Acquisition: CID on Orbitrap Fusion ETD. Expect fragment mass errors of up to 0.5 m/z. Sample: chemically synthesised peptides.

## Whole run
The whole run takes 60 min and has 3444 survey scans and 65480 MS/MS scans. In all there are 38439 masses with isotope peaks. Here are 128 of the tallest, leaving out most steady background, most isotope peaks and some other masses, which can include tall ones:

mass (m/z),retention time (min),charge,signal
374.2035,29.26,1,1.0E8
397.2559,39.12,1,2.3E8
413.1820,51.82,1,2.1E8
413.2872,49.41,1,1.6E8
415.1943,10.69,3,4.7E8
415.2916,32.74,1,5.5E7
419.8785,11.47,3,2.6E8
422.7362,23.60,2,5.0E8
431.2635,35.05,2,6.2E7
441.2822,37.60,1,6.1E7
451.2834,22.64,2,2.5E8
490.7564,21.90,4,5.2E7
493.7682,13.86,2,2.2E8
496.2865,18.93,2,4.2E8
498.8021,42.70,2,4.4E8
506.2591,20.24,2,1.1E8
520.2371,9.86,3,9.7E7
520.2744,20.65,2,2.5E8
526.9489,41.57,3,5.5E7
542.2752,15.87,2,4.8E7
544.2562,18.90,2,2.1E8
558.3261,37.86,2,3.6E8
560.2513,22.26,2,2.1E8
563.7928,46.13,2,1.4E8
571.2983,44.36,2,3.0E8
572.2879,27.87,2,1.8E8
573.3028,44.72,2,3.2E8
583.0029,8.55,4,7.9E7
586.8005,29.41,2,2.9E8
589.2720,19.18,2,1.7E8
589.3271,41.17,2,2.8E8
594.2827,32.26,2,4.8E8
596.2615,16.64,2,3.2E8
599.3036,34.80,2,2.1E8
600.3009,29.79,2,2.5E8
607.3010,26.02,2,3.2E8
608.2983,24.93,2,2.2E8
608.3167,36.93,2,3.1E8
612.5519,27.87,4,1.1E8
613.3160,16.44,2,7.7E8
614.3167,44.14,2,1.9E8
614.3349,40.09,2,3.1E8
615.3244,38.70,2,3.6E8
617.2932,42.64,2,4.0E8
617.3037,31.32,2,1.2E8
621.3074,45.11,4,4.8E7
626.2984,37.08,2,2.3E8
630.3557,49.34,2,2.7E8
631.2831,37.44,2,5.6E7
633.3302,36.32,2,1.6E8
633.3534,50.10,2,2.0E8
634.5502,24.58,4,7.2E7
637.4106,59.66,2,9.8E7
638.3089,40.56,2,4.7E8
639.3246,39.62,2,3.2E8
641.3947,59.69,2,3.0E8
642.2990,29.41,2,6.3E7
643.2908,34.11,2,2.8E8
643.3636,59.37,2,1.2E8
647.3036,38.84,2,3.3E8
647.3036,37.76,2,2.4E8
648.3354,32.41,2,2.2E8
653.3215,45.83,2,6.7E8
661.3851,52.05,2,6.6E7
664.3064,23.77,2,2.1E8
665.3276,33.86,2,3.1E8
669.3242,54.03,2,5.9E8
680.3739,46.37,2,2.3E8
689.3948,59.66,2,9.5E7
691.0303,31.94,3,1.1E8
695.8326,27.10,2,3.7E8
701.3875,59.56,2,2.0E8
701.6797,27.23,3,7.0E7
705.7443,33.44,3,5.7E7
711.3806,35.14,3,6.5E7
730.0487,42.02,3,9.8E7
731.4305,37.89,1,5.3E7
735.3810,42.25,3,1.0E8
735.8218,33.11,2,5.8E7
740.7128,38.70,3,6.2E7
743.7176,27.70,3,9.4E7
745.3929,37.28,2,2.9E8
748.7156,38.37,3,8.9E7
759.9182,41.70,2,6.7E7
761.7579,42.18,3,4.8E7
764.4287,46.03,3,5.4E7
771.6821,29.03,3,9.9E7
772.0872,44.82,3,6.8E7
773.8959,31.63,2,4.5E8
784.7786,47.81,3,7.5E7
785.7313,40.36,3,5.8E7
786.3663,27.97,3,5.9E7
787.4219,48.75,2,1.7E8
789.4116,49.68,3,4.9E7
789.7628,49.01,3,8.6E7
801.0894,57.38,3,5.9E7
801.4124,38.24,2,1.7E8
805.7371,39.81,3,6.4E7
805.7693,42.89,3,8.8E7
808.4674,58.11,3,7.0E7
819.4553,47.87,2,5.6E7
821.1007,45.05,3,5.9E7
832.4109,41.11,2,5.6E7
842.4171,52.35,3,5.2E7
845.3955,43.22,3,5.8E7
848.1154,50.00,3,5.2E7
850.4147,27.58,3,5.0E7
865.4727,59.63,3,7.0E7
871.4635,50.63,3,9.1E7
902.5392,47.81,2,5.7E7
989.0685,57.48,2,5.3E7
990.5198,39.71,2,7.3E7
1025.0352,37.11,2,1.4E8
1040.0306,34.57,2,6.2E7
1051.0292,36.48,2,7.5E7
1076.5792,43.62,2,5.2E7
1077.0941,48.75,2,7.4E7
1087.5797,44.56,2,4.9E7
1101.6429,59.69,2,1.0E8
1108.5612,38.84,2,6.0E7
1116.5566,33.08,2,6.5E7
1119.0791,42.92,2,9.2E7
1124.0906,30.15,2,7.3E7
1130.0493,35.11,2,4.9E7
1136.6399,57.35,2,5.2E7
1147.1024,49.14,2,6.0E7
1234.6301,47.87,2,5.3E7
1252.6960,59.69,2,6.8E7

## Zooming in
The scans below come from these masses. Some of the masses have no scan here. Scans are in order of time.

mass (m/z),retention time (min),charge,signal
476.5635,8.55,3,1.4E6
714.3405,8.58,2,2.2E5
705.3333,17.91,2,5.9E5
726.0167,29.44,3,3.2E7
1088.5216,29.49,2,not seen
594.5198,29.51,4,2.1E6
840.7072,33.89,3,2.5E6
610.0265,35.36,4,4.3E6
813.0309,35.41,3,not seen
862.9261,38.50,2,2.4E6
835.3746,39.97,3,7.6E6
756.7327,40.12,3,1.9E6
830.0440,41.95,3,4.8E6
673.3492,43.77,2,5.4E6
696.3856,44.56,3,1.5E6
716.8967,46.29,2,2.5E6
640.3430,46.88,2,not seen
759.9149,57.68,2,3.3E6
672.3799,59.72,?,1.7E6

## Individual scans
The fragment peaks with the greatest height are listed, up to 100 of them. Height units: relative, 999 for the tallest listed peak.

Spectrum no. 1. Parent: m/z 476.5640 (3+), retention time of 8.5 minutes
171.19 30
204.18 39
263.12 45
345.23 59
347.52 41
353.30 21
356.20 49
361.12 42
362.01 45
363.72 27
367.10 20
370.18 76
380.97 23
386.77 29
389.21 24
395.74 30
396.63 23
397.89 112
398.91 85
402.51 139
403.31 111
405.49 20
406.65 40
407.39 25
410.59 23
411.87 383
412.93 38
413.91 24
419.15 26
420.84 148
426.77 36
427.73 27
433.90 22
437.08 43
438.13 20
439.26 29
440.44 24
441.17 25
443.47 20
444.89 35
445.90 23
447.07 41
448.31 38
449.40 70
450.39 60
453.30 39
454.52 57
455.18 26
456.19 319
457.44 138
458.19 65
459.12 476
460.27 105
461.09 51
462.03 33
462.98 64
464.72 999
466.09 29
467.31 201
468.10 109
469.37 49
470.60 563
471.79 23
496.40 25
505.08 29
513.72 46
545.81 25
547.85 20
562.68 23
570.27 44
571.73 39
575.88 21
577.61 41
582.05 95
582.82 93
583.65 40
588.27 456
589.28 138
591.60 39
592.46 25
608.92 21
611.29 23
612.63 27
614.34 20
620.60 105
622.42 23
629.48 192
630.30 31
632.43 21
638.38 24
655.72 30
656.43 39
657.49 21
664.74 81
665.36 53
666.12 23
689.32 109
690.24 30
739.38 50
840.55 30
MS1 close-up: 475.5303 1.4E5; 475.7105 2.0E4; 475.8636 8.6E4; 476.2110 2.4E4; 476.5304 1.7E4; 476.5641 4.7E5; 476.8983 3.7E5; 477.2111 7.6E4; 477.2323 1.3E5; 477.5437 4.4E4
Sequence: VAEHSNTTEGPTGK
Conf.: very high, 99%
Explained peaks:
mz,ion
470.60,precursor-H2O^3+
459.12,y_5
588.27,y_6
411.87,b_8-H2O^2+
629.48,y_12^2+
420.84,b_8^2+
589.28,y_6 isotope
689.32,y_7
460.27,y_5 isotope
664.74,y_13^2+
739.38,b_7
204.18,y_2
690.24,y_7 isotope
171.19,b_2

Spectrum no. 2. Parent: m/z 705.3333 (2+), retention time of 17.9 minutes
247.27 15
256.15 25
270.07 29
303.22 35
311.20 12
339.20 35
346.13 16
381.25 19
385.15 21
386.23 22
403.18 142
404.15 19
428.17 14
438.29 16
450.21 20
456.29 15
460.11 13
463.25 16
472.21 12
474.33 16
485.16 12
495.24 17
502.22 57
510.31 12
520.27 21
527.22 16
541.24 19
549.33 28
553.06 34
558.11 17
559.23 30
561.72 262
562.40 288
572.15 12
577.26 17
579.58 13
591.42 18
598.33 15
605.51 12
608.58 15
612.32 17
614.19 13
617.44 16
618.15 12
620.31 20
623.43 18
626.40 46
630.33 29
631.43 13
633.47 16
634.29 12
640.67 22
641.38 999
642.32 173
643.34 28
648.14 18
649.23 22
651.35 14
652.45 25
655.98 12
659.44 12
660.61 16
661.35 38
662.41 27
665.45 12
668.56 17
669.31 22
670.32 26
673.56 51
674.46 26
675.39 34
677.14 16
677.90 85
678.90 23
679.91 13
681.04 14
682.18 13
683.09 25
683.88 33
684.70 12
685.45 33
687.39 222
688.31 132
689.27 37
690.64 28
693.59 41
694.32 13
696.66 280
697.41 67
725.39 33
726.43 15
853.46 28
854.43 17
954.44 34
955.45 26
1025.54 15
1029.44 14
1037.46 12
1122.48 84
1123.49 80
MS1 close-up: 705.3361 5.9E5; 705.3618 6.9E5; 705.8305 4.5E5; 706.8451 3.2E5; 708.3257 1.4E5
Sequence: GTEPATQNTEFSK
Conf.: very high, 99%
Explained peaks:
mz,ion
696.66,precursor-H2O^2+
561.72,y_10^2+
1122.48,y_10
626.40,y_11^2+
954.44,y_8
685.45,b_7
725.39,y_6
270.07,b_3-H2O
853.46,y_7
955.45,y_8 isotope
385.15,b_4
854.43,y_7 isotope
726.43,y_6 isotope

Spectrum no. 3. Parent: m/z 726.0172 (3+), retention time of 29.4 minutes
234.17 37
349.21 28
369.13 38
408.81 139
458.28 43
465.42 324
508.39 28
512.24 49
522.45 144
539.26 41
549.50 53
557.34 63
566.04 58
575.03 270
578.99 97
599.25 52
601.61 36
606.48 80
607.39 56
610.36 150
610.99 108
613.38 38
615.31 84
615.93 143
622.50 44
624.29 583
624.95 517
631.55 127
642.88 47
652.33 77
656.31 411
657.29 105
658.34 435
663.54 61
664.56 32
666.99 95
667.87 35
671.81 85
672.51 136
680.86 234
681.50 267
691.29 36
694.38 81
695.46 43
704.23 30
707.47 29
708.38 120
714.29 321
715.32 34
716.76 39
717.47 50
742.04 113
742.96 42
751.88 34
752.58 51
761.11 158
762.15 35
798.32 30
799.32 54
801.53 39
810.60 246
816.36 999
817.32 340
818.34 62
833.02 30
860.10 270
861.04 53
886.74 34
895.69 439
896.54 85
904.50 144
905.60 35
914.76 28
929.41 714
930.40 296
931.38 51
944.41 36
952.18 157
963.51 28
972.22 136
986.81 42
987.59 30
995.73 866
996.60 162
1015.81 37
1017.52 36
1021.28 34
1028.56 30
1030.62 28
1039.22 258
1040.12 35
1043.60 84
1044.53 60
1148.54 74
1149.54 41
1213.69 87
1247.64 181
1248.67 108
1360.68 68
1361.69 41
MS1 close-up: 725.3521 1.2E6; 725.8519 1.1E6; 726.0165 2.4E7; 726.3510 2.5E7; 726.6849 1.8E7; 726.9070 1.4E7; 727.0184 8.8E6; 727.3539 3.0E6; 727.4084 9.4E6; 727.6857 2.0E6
Sequence: VSSLAVHPAGDNVIC[Carbamidomethyl]GSYDSK
Conf.: very high, 99%
Explained peaks:
mz,ion
816.36,y_7
995.73,y_19^2+
929.41,y_8
624.29,b_13^2+
895.69,y_17^2+
656.31,y_6
817.32,y_7 isotope
465.42,y_8^2+
930.40,y_8 isotope
860.10,y_16^2+
575.03,b_12^2+
1039.22,y_20^2+
810.60,y_15^2+
680.86,b_14^2+
1247.64,b_13
761.11,b_15^2+
952.18,y_18^2+
408.81,y_7^2+
972.22,b_19^2+
742.04,y_14^2+
1248.67,b_13 isotope
657.29,y_6 isotope
671.81,b_14-H2O^2+
615.31,b_13-H2O^2+
694.38,b_7
1148.54,b_12
1360.68,b_14
557.34,b_6
799.32,y_7-NH3
599.25,y_5
512.24,y_4
458.28,b_5
695.46,b_7 isotope
1149.54,b_12 isotope
1361.69,b_14 isotope
234.17,y_2
798.32,y_7-H2O
1028.56,y_9
833.02,b_17^2+
349.21,y_3

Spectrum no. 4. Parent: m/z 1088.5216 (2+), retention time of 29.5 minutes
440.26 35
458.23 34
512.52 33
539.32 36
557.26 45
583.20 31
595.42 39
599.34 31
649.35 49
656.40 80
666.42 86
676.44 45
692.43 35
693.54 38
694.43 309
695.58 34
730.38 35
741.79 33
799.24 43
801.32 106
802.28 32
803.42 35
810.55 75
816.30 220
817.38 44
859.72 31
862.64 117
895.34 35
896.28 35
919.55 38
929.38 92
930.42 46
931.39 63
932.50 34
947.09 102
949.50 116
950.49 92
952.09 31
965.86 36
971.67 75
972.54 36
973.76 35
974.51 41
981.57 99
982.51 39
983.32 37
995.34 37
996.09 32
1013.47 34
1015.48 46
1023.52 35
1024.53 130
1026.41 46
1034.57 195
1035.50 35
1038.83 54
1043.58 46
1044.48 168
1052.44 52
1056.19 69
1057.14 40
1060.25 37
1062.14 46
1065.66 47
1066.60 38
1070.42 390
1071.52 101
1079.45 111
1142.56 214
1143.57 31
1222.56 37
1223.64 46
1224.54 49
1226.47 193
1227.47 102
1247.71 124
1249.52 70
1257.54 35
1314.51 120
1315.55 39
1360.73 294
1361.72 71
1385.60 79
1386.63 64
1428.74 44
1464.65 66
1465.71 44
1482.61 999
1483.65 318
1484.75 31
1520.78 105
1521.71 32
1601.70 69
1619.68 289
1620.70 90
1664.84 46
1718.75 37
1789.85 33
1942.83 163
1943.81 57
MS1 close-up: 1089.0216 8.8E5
Same neutral mass as scan 3, in a different charge state and at about the same time. Recurring here: scan 3's b_7, b_13, b_14, y_5, y_6, y_7, y_8 and y_18^2+.
Sequence: VSSLAVHPAGDNVIC[Carbamidomethyl]GSYDSK
Conf.: very high, 99%
Explained peaks:
mz,ion
1482.61,y_14
1483.65,y_14 isotope
694.43,b_7
1360.73,b_14
1619.68,y_15
816.30,y_7
1142.56,y_10
1034.57,b_11
1942.83,b_19
1247.71,b_13
1314.51,y_12
862.64,b_9
1079.45,precursor-H2O^2+
801.32,y_15-H2O^2+
1520.78,b_15
929.38,y_8
1620.70,y_15 isotope
666.42,a_7
656.40,y_6
1385.60,y_13
1361.72,b_14 isotope
1601.70,y_15-H2O
1464.65,y_14-H2O
1386.63,y_13 isotope
1943.81,b_19 isotope
1664.84,b_17
930.42,y_8 isotope
676.44,b_7-H2O
557.26,b_6
817.38,y_7 isotope
799.24,y_7-NH3
1315.55,y_12 isotope
919.55,b_10
1718.75,y_16
539.32,b_6-H2O
1257.54,y_11
1035.50,b_11 isotope
440.26,b_5-H2O
458.23,b_5
695.58,b_7 isotope
1789.85,y_17
1521.71,b_15 isotope
1143.57,y_10 isotope
952.09,y_18^2+
599.34,y_5

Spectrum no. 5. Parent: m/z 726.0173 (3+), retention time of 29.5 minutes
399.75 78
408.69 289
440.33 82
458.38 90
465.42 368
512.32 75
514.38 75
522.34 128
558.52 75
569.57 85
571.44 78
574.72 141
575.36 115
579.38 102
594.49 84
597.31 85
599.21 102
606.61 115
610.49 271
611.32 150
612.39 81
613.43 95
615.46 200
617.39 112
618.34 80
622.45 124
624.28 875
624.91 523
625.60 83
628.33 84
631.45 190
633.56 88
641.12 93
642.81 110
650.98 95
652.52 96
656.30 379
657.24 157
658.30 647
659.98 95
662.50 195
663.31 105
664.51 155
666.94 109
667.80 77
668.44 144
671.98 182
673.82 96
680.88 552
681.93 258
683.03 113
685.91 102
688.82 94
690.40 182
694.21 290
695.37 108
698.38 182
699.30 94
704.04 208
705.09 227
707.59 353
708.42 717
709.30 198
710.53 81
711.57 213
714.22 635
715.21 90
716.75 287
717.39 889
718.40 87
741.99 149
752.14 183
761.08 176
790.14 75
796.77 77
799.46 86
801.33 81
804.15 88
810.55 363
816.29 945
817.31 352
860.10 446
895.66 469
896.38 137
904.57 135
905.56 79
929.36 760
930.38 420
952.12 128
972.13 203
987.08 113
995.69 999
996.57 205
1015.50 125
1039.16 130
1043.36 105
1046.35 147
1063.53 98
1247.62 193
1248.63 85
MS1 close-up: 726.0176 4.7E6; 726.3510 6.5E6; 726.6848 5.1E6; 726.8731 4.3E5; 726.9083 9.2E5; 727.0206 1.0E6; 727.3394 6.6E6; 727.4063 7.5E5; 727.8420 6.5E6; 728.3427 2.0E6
The same precursor as scan 3 and at about the same time. The peaks in common include that scan's y_8^2+, y_14^2+, y_15^2+, y_16^2+, y_17^2+, y_18^2+, y_19^2+ and y_20^2+.
Sequence: VSSLAVHPAGDNVIC[Carbamidomethyl]GSYDSK
Conf.: very high, 99%
Explained peaks:
mz,ion
995.69,y_19^2+
816.29,y_7
624.28,b_13^2+
929.36,y_8
680.88,b_14^2+
895.66,y_17^2+
860.10,y_16^2+
930.38,y_8 isotope
656.30,y_6
465.42,y_8^2+
810.55,y_15^2+
817.31,y_7 isotope
972.13,b_19^2+
1247.62,b_13
761.08,b_15^2+
657.24,y_6 isotope
741.99,y_14^2+
574.72,b_12^2+
1039.16,y_20^2+
952.12,y_18^2+
1015.50,b_20^2+
599.21,y_5
458.38,b_5
1248.63,b_13 isotope
512.32,y_4

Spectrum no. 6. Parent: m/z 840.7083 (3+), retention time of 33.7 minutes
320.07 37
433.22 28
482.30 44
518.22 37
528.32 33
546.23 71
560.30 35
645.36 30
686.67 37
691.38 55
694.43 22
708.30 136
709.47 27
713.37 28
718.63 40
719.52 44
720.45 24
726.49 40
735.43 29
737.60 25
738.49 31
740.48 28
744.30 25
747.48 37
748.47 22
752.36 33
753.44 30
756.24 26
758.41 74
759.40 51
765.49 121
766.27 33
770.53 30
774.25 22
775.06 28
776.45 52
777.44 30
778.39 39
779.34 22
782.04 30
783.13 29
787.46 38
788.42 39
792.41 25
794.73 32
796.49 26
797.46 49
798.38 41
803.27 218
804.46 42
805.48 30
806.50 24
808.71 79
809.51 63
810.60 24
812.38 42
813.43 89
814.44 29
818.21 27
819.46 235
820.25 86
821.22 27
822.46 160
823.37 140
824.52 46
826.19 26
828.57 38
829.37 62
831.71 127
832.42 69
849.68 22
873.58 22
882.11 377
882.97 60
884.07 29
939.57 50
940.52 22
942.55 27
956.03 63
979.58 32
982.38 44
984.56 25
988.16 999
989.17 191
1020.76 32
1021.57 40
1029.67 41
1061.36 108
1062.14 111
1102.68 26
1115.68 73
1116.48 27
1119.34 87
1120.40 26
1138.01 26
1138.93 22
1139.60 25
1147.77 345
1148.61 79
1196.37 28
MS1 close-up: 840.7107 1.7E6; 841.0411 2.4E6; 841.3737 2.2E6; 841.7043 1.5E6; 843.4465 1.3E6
Sequence: ILGDM[Oxidation]PDPTQFGIHDDTM[Oxidation]EAER
Conf.: very high, 99%
Explained peaks:
mz,ion
988.16,y_17^2+
882.11,y_15^2+
1147.77,y_20^2+
803.27,y_21^3+
708.30,y_18^3+
765.49,y_20^3+
1061.36,y_18^2+
1119.34,y_9
758.41,b_7
546.23,b_5
982.38,y_8
752.36,y_6
1120.40,y_9 isotope

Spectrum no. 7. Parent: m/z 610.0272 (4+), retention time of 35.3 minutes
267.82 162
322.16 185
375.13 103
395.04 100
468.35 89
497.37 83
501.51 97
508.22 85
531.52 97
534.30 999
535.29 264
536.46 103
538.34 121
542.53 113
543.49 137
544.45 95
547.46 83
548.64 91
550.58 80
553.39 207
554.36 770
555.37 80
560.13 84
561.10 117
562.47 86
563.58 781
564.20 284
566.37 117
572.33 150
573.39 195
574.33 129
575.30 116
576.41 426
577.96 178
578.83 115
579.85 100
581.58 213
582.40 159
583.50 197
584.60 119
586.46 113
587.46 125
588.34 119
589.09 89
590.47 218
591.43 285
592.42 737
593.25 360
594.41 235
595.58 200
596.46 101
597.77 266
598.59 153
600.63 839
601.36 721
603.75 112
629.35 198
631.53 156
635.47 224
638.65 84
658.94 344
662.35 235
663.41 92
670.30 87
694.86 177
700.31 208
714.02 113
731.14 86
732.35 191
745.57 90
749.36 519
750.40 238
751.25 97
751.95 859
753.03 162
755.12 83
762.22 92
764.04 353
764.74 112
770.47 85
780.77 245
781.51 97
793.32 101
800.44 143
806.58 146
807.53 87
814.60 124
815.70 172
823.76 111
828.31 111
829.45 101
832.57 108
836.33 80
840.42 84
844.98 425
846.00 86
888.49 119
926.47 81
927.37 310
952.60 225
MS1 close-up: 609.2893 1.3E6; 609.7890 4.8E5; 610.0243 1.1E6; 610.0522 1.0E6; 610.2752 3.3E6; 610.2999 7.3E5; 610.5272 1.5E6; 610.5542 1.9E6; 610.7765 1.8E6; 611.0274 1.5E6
Sequence: HGLSGSC[Carbamidomethyl]EVKTC[Carbamidomethyl]WWSQPDFR
Conf.: very high, 99%
Explained peaks:
mz,ion
534.30,y_4
751.95,b_13^2+
749.36,y_6
844.98,b_14^2+
658.94,b_12^2+
927.37,b_9
535.29,y_4 isotope
750.40,y_6 isotope
662.35,y_5
952.60,b_16^2+
322.16,y_2
888.49,b_15^2+
828.31,b_8
663.41,y_5 isotope

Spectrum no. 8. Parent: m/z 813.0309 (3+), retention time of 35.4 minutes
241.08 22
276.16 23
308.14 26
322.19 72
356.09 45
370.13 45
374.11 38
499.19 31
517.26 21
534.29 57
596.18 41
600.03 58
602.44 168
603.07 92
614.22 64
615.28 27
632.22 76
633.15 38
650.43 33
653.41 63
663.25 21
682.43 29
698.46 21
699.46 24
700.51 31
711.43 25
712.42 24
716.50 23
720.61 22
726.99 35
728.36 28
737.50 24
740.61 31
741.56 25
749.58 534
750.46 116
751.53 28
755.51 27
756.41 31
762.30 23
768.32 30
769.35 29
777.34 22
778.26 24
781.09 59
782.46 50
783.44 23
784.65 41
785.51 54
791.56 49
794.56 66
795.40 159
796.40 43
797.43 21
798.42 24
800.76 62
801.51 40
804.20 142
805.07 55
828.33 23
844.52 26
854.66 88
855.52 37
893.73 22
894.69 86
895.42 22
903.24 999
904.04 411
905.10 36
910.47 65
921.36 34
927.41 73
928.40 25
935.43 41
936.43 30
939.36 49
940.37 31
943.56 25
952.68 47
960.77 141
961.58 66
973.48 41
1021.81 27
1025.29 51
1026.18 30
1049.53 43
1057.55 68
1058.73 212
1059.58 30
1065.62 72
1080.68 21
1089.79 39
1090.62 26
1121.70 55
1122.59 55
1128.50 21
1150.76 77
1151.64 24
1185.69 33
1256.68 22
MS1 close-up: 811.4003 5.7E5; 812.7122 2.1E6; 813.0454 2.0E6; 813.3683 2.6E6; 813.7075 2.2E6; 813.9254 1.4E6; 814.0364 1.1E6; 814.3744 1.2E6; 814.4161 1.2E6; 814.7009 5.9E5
Same neutral mass as scan 7, in a different charge state and at about the same time. Shared peaks include that scan's b_8, b_9, y_2, y_4 and y_6.
Sequence: HGLSGSC[Carbamidomethyl]EVKTC[Carbamidomethyl]WWSQPDFR
Conf.: very high, 99%
Explained peaks:
mz,ion
749.58,y_6
1058.73,b_18^2+
750.46,y_6 isotope
927.41,b_9
322.19,y_2
534.29,y_4
935.43,y_7
936.43,y_7 isotope
308.14,b_3
928.40,b_9 isotope
828.33,b_8

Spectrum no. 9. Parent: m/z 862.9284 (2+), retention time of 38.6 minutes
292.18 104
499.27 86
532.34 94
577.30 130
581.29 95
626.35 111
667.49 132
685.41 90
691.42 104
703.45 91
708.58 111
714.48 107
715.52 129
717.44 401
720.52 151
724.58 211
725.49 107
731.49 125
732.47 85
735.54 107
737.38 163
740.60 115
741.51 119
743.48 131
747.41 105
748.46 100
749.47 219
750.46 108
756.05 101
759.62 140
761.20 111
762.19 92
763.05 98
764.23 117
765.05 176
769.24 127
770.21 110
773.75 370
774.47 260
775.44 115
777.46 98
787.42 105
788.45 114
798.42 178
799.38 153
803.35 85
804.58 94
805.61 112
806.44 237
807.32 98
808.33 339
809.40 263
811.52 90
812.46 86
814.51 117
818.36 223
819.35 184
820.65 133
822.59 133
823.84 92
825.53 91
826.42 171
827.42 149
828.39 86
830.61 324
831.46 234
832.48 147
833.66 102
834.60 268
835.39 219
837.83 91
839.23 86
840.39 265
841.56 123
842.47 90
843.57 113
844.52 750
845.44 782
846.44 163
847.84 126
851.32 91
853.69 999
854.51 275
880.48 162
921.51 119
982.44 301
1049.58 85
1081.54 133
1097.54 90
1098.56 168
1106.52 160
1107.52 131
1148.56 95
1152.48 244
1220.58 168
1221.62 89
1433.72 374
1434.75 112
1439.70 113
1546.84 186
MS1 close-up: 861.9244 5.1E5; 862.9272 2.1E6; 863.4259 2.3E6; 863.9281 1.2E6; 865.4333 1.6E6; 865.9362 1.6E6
Sequence: WVSSLAVHPAGDNVIC[Carbamidomethyl]
Conf.: very high, 99%
Explained peaks:
mz,ion
853.69,precursor-H2O^2+
845.44,y_8
717.44,b_14^2+
1433.72,b_14
982.44,y_9
1152.48,y_11
1546.84,b_15
1220.58,b_12
846.44,y_8 isotope
880.48,b_8
720.52,y_14^2+
1081.54,y_10
743.48,b_7
1439.70,y_14
1434.75,b_14 isotope
626.35,b_6-H2O
292.18,y_2
1221.62,b_12 isotope

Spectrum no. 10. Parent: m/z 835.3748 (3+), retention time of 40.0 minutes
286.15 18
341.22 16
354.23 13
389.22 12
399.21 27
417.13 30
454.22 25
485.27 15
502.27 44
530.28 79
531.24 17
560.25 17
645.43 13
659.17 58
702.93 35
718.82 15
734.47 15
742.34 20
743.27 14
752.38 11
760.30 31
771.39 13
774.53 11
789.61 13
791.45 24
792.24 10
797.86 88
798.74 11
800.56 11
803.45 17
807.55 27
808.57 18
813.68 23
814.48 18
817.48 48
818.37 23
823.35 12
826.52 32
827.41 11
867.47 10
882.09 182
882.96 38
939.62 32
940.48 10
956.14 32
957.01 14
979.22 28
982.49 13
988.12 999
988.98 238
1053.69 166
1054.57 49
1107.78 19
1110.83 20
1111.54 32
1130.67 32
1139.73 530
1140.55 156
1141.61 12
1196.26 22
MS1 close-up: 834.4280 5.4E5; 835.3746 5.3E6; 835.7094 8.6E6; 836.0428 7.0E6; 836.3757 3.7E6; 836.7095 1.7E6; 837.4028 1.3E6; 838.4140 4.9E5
Relative to scan 6, the neutral mass is about 16.00 Da lighter. Recurring here: scan 6's y_15^2+ and y_17^2+. Shifted by that mass, divided by the ion's charge: that scan's b_5 to 530.28, b_7 to 742.34, y_18^2+ to 1053.69, y_18^3+ to 702.93, y_20^2+ to 1139.73.
Sequence: ILGDMPDPTQFGIHDDTM[Oxidation]EAER
Conf.: very high, 99%
Explained peaks:
mz,ion
988.12,y_17^2+
1139.73,y_20^2+
882.09,y_15^2+
1053.69,y_18^2+
797.86,y_21^3+
530.28,b_5
659.17,y_17^3+
502.27,a_5
702.93,y_18^3+
1130.67,y_20-H2O^2+
939.62,y_16^2+
760.30,y_20^3+
399.21,b_4
1196.26,y_21^2+
742.34,b_7
531.24,b_5 isotope

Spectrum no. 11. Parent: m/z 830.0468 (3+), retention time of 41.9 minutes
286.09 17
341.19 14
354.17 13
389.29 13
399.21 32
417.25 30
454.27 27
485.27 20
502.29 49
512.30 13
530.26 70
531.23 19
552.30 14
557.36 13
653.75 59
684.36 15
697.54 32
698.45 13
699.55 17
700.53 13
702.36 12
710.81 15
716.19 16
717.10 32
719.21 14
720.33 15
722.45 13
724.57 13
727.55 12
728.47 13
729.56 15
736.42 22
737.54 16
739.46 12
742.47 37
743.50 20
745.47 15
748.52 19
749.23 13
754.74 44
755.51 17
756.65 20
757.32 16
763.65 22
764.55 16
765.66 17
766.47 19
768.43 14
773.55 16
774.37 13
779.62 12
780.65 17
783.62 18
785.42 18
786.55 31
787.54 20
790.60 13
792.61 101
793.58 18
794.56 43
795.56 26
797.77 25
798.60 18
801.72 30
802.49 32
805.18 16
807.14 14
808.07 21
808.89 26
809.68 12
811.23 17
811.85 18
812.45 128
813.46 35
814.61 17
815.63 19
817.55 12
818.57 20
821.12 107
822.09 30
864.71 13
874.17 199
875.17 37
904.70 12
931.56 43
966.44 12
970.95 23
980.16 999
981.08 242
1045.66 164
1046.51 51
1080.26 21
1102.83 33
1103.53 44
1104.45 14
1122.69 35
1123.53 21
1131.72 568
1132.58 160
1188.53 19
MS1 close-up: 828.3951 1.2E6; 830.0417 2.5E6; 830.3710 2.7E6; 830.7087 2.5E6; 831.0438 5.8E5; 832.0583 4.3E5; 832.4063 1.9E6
Against scan 10, the neutral mass is about 15.98 Da lighter. The peaks in common include scan 10's b_4, b_5 and b_7. Shifted by that mass, divided by the ion's charge: scan 10's y_15^2+ to 874.17, y_16^2+ to 931.56, y_17^2+ to 980.16, y_18^2+ to 1045.66, y_20^2+ to 1131.72.
Sequence: ILGDMPDPTQFGIHDDTMEAER
Conf.: very high, 99%
Explained peaks:
mz,ion
980.16,y_17^2+
1131.72,y_20^2+
874.17,y_15^2+
1045.66,y_18^2+
792.61,y_21^3+
530.26,b_5
1103.53,y_9
931.56,y_16^2+
742.47,b_7
399.21,b_4
736.42,y_6
743.50,b_7 isotope
531.23,b_5 isotope
1104.45,y_9 isotope

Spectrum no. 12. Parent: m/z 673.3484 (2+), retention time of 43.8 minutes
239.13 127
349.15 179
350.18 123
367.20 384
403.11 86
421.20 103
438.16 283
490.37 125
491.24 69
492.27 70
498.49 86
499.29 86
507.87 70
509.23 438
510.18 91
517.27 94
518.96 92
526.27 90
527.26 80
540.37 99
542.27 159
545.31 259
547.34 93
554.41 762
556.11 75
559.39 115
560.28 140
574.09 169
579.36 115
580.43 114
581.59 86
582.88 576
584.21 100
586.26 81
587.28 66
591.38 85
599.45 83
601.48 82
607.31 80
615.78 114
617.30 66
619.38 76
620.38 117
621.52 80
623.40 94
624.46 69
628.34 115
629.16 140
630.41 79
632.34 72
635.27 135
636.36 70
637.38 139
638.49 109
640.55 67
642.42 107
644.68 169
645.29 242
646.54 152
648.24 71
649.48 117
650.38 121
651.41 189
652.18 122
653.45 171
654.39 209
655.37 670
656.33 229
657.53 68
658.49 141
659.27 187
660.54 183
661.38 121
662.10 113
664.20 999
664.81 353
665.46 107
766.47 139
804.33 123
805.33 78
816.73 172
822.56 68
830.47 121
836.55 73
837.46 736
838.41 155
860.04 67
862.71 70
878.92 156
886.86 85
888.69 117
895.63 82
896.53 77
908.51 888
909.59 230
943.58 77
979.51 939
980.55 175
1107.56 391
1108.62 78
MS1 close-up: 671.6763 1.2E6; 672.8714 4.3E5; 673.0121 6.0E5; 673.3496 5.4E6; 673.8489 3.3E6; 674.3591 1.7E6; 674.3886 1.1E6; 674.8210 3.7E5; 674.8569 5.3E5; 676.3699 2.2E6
Sequence: GMTLLHLAAAQGY
Conf.: very high, 99%
Explained peaks:
mz,ion
664.20,precursor-H2O^2+
979.51,b_10
908.51,b_9
554.41,b_11^2+
837.46,b_8
582.88,b_12^2+
509.23,y_5
1107.56,b_11
367.20,y_3
438.16,y_4
909.59,b_9 isotope
349.15,y_3-H2O
980.55,b_10 isotope
838.41,b_8 isotope
766.47,b_7
239.13,y_2
830.47,y_8
579.36,y_11^2+
421.20,y_4-NH3
510.18,y_5 isotope
403.11,b_4
1108.62,b_11 isotope
943.58,y_9
492.27,y_5-NH3

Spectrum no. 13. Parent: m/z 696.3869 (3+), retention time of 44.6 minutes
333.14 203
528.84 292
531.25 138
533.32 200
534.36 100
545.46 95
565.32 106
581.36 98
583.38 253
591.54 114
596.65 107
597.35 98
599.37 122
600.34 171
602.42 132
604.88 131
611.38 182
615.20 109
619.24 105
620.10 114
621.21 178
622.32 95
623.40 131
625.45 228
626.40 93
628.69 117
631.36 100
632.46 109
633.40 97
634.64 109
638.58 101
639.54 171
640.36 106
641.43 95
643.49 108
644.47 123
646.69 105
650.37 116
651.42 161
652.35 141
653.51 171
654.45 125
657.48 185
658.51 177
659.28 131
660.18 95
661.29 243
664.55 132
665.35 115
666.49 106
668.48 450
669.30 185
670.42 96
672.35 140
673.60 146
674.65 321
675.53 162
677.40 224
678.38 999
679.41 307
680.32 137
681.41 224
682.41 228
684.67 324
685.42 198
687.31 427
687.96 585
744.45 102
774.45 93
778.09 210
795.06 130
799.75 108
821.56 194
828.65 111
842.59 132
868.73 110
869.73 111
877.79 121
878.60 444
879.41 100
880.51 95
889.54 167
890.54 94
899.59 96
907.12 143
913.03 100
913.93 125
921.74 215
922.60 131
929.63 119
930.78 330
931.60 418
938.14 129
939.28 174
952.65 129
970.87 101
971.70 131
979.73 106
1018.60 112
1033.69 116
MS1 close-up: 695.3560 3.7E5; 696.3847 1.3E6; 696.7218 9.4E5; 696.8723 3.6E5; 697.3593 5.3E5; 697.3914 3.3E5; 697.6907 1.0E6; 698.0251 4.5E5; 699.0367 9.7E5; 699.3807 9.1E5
Sequence: MIEIIGLVAEEDLQSLSVK
Conf.: high, 90%
Explained peaks:
mz,ion
661.29,y_6
778.09,b_14^2+
333.14,y_3
533.32,y_5
821.56,b_15^2+
657.48,b_12^2+ or b_6
600.34,b_5
889.54,y_8
1018.60,y_9
744.45,y_14^2+
890.54,y_8 isotope
774.45,y_7

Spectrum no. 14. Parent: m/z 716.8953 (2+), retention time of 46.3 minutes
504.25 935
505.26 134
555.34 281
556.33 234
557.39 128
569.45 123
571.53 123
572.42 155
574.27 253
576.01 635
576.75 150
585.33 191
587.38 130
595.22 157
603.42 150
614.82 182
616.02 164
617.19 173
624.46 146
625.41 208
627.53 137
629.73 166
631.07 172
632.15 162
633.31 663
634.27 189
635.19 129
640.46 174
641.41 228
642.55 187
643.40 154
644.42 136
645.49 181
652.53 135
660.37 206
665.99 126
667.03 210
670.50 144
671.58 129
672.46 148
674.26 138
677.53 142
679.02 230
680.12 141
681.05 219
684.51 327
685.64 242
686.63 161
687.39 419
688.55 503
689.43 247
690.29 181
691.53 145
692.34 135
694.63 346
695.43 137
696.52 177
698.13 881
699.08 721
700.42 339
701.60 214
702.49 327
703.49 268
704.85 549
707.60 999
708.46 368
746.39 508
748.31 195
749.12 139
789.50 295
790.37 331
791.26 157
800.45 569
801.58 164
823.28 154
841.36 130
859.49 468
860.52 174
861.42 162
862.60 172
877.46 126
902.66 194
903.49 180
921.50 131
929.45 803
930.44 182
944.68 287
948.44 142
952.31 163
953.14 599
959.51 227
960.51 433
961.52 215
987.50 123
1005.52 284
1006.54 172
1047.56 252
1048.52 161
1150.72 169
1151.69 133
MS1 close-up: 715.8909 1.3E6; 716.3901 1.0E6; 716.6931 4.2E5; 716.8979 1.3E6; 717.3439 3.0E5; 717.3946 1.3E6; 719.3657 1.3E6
Sequence: GFQQLLLEPM[Oxidation]LK
Conf.: very high, 99%
Explained peaks:
mz,ion
707.60,precursor-H2O^2+
504.25,y_4
929.45,b_8
633.31,y_5
800.45,b_7
746.39,y_6
688.55,y_11^2+
859.49,y_7
687.39,b_6
574.27,b_5
634.27,y_5 isotope
930.44,b_8 isotope
860.52,y_7 isotope
801.58,b_7 isotope
505.26,y_4 isotope

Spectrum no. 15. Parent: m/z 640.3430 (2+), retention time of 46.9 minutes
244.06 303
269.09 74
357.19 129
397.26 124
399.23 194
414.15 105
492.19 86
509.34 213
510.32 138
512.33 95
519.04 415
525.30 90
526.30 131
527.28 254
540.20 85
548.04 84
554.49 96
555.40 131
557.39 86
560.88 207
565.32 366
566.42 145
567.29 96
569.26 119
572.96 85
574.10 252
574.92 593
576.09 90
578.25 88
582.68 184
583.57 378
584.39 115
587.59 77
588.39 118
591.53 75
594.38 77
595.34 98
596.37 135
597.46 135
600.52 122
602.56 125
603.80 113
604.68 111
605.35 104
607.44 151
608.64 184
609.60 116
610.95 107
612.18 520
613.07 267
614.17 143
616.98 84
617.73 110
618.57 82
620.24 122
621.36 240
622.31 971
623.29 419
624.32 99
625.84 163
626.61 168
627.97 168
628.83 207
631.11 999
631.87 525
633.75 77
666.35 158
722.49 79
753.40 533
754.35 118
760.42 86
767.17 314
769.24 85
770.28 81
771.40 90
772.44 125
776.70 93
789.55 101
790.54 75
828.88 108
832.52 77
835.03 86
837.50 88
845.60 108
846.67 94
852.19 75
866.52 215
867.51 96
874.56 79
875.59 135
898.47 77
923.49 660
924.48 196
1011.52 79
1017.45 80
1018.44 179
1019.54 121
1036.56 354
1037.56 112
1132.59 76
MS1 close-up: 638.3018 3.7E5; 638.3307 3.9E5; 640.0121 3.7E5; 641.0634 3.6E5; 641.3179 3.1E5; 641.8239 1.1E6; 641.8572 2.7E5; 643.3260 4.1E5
Sequence: DQLGLSFHLHL
Conf.: very high, 99%
Explained peaks:
mz,ion
631.11,precursor-H2O^2+
923.49,y_8
574.92,b_10^2+
753.40,y_6
519.04,y_9^2+
1036.56,y_9
244.06,b_2
527.28,b_5
866.52,y_7
924.48,y_8 isotope
666.35,y_5
357.19,b_3
754.35,y_6 isotope
1037.56,y_9 isotope
414.15,b_4
867.51,y_7 isotope
1011.52,b_9
898.47,b_8
269.09,y_2

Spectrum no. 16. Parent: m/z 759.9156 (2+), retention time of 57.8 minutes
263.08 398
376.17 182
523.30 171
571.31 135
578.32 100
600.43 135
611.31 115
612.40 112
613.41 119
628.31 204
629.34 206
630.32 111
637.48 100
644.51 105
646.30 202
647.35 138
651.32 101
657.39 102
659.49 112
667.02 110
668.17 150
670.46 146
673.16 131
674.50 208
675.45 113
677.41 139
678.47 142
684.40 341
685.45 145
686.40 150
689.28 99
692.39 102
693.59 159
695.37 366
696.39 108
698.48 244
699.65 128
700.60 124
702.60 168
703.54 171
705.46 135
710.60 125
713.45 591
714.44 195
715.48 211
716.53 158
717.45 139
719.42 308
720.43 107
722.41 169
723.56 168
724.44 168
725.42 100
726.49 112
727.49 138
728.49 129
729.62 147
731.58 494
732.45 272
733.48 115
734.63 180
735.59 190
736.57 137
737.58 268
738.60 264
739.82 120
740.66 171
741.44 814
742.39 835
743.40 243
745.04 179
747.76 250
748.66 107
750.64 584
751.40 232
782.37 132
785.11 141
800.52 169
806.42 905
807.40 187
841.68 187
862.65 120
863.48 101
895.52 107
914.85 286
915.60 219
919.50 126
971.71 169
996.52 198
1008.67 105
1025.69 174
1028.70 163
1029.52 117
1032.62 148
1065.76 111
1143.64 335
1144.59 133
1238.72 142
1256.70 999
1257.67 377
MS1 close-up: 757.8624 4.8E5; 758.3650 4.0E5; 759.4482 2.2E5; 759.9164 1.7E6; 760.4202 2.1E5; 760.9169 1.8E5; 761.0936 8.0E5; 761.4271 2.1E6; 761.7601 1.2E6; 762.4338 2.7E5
Sequence: AATTAALLSPFLVPM[Oxidation]
Conf.: high, 85%
Alternative assignments: something else - very low, 15%
Explained peaks:
mz,ion
1256.70,b_13
806.42,y_7
713.45,b_8
750.64,precursor-H2O^2+
263.08,y_2
1257.67,b_13 isotope
695.37,b_8-H2O
719.42,y_6
714.44,b_8 isotope
807.40,y_7 isotope
800.52,b_9
1032.62,y_9
1238.72,b_13-H2O
600.43,b_7
919.50,y_8
696.39,b_8-H2O isotope
720.43,y_6 isotope

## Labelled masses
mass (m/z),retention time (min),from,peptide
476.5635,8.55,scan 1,VAEHSNTTEGPTGK
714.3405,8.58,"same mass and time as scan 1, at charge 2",VAEHSNTTEGPTGK
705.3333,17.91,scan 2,GTEPATQNTEFSK
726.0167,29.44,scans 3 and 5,VSSLAVHPAGDNVIC[Carbamidomethyl]GSYDSK
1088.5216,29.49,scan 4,VSSLAVHPAGDNVIC[Carbamidomethyl]GSYDSK
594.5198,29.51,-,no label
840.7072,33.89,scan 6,ILGDM[Oxidation]PDPTQFGIHDDTM[Oxidation]EAER
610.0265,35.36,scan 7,HGLSGSC[Carbamidomethyl]EVKTC[Carbamidomethyl]WWSQPDFR
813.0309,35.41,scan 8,HGLSGSC[Carbamidomethyl]EVKTC[Carbamidomethyl]WWSQPDFR
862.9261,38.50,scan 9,WVSSLAVHPAGDNVIC[Carbamidomethyl]
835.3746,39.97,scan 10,ILGDMPDPTQFGIHDDTM[Oxidation]EAER
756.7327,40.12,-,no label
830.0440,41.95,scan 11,ILGDMPDPTQFGIHDDTMEAER
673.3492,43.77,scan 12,GMTLLHLAAAQGY
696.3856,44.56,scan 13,MIEIIGLVAEEDLQSLSVK
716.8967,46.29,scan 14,GFQQLLLEPM[Oxidation]LK
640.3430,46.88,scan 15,DQLGLSFHLHL
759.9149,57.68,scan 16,AATTAALLSPFLVPM[Oxidation]
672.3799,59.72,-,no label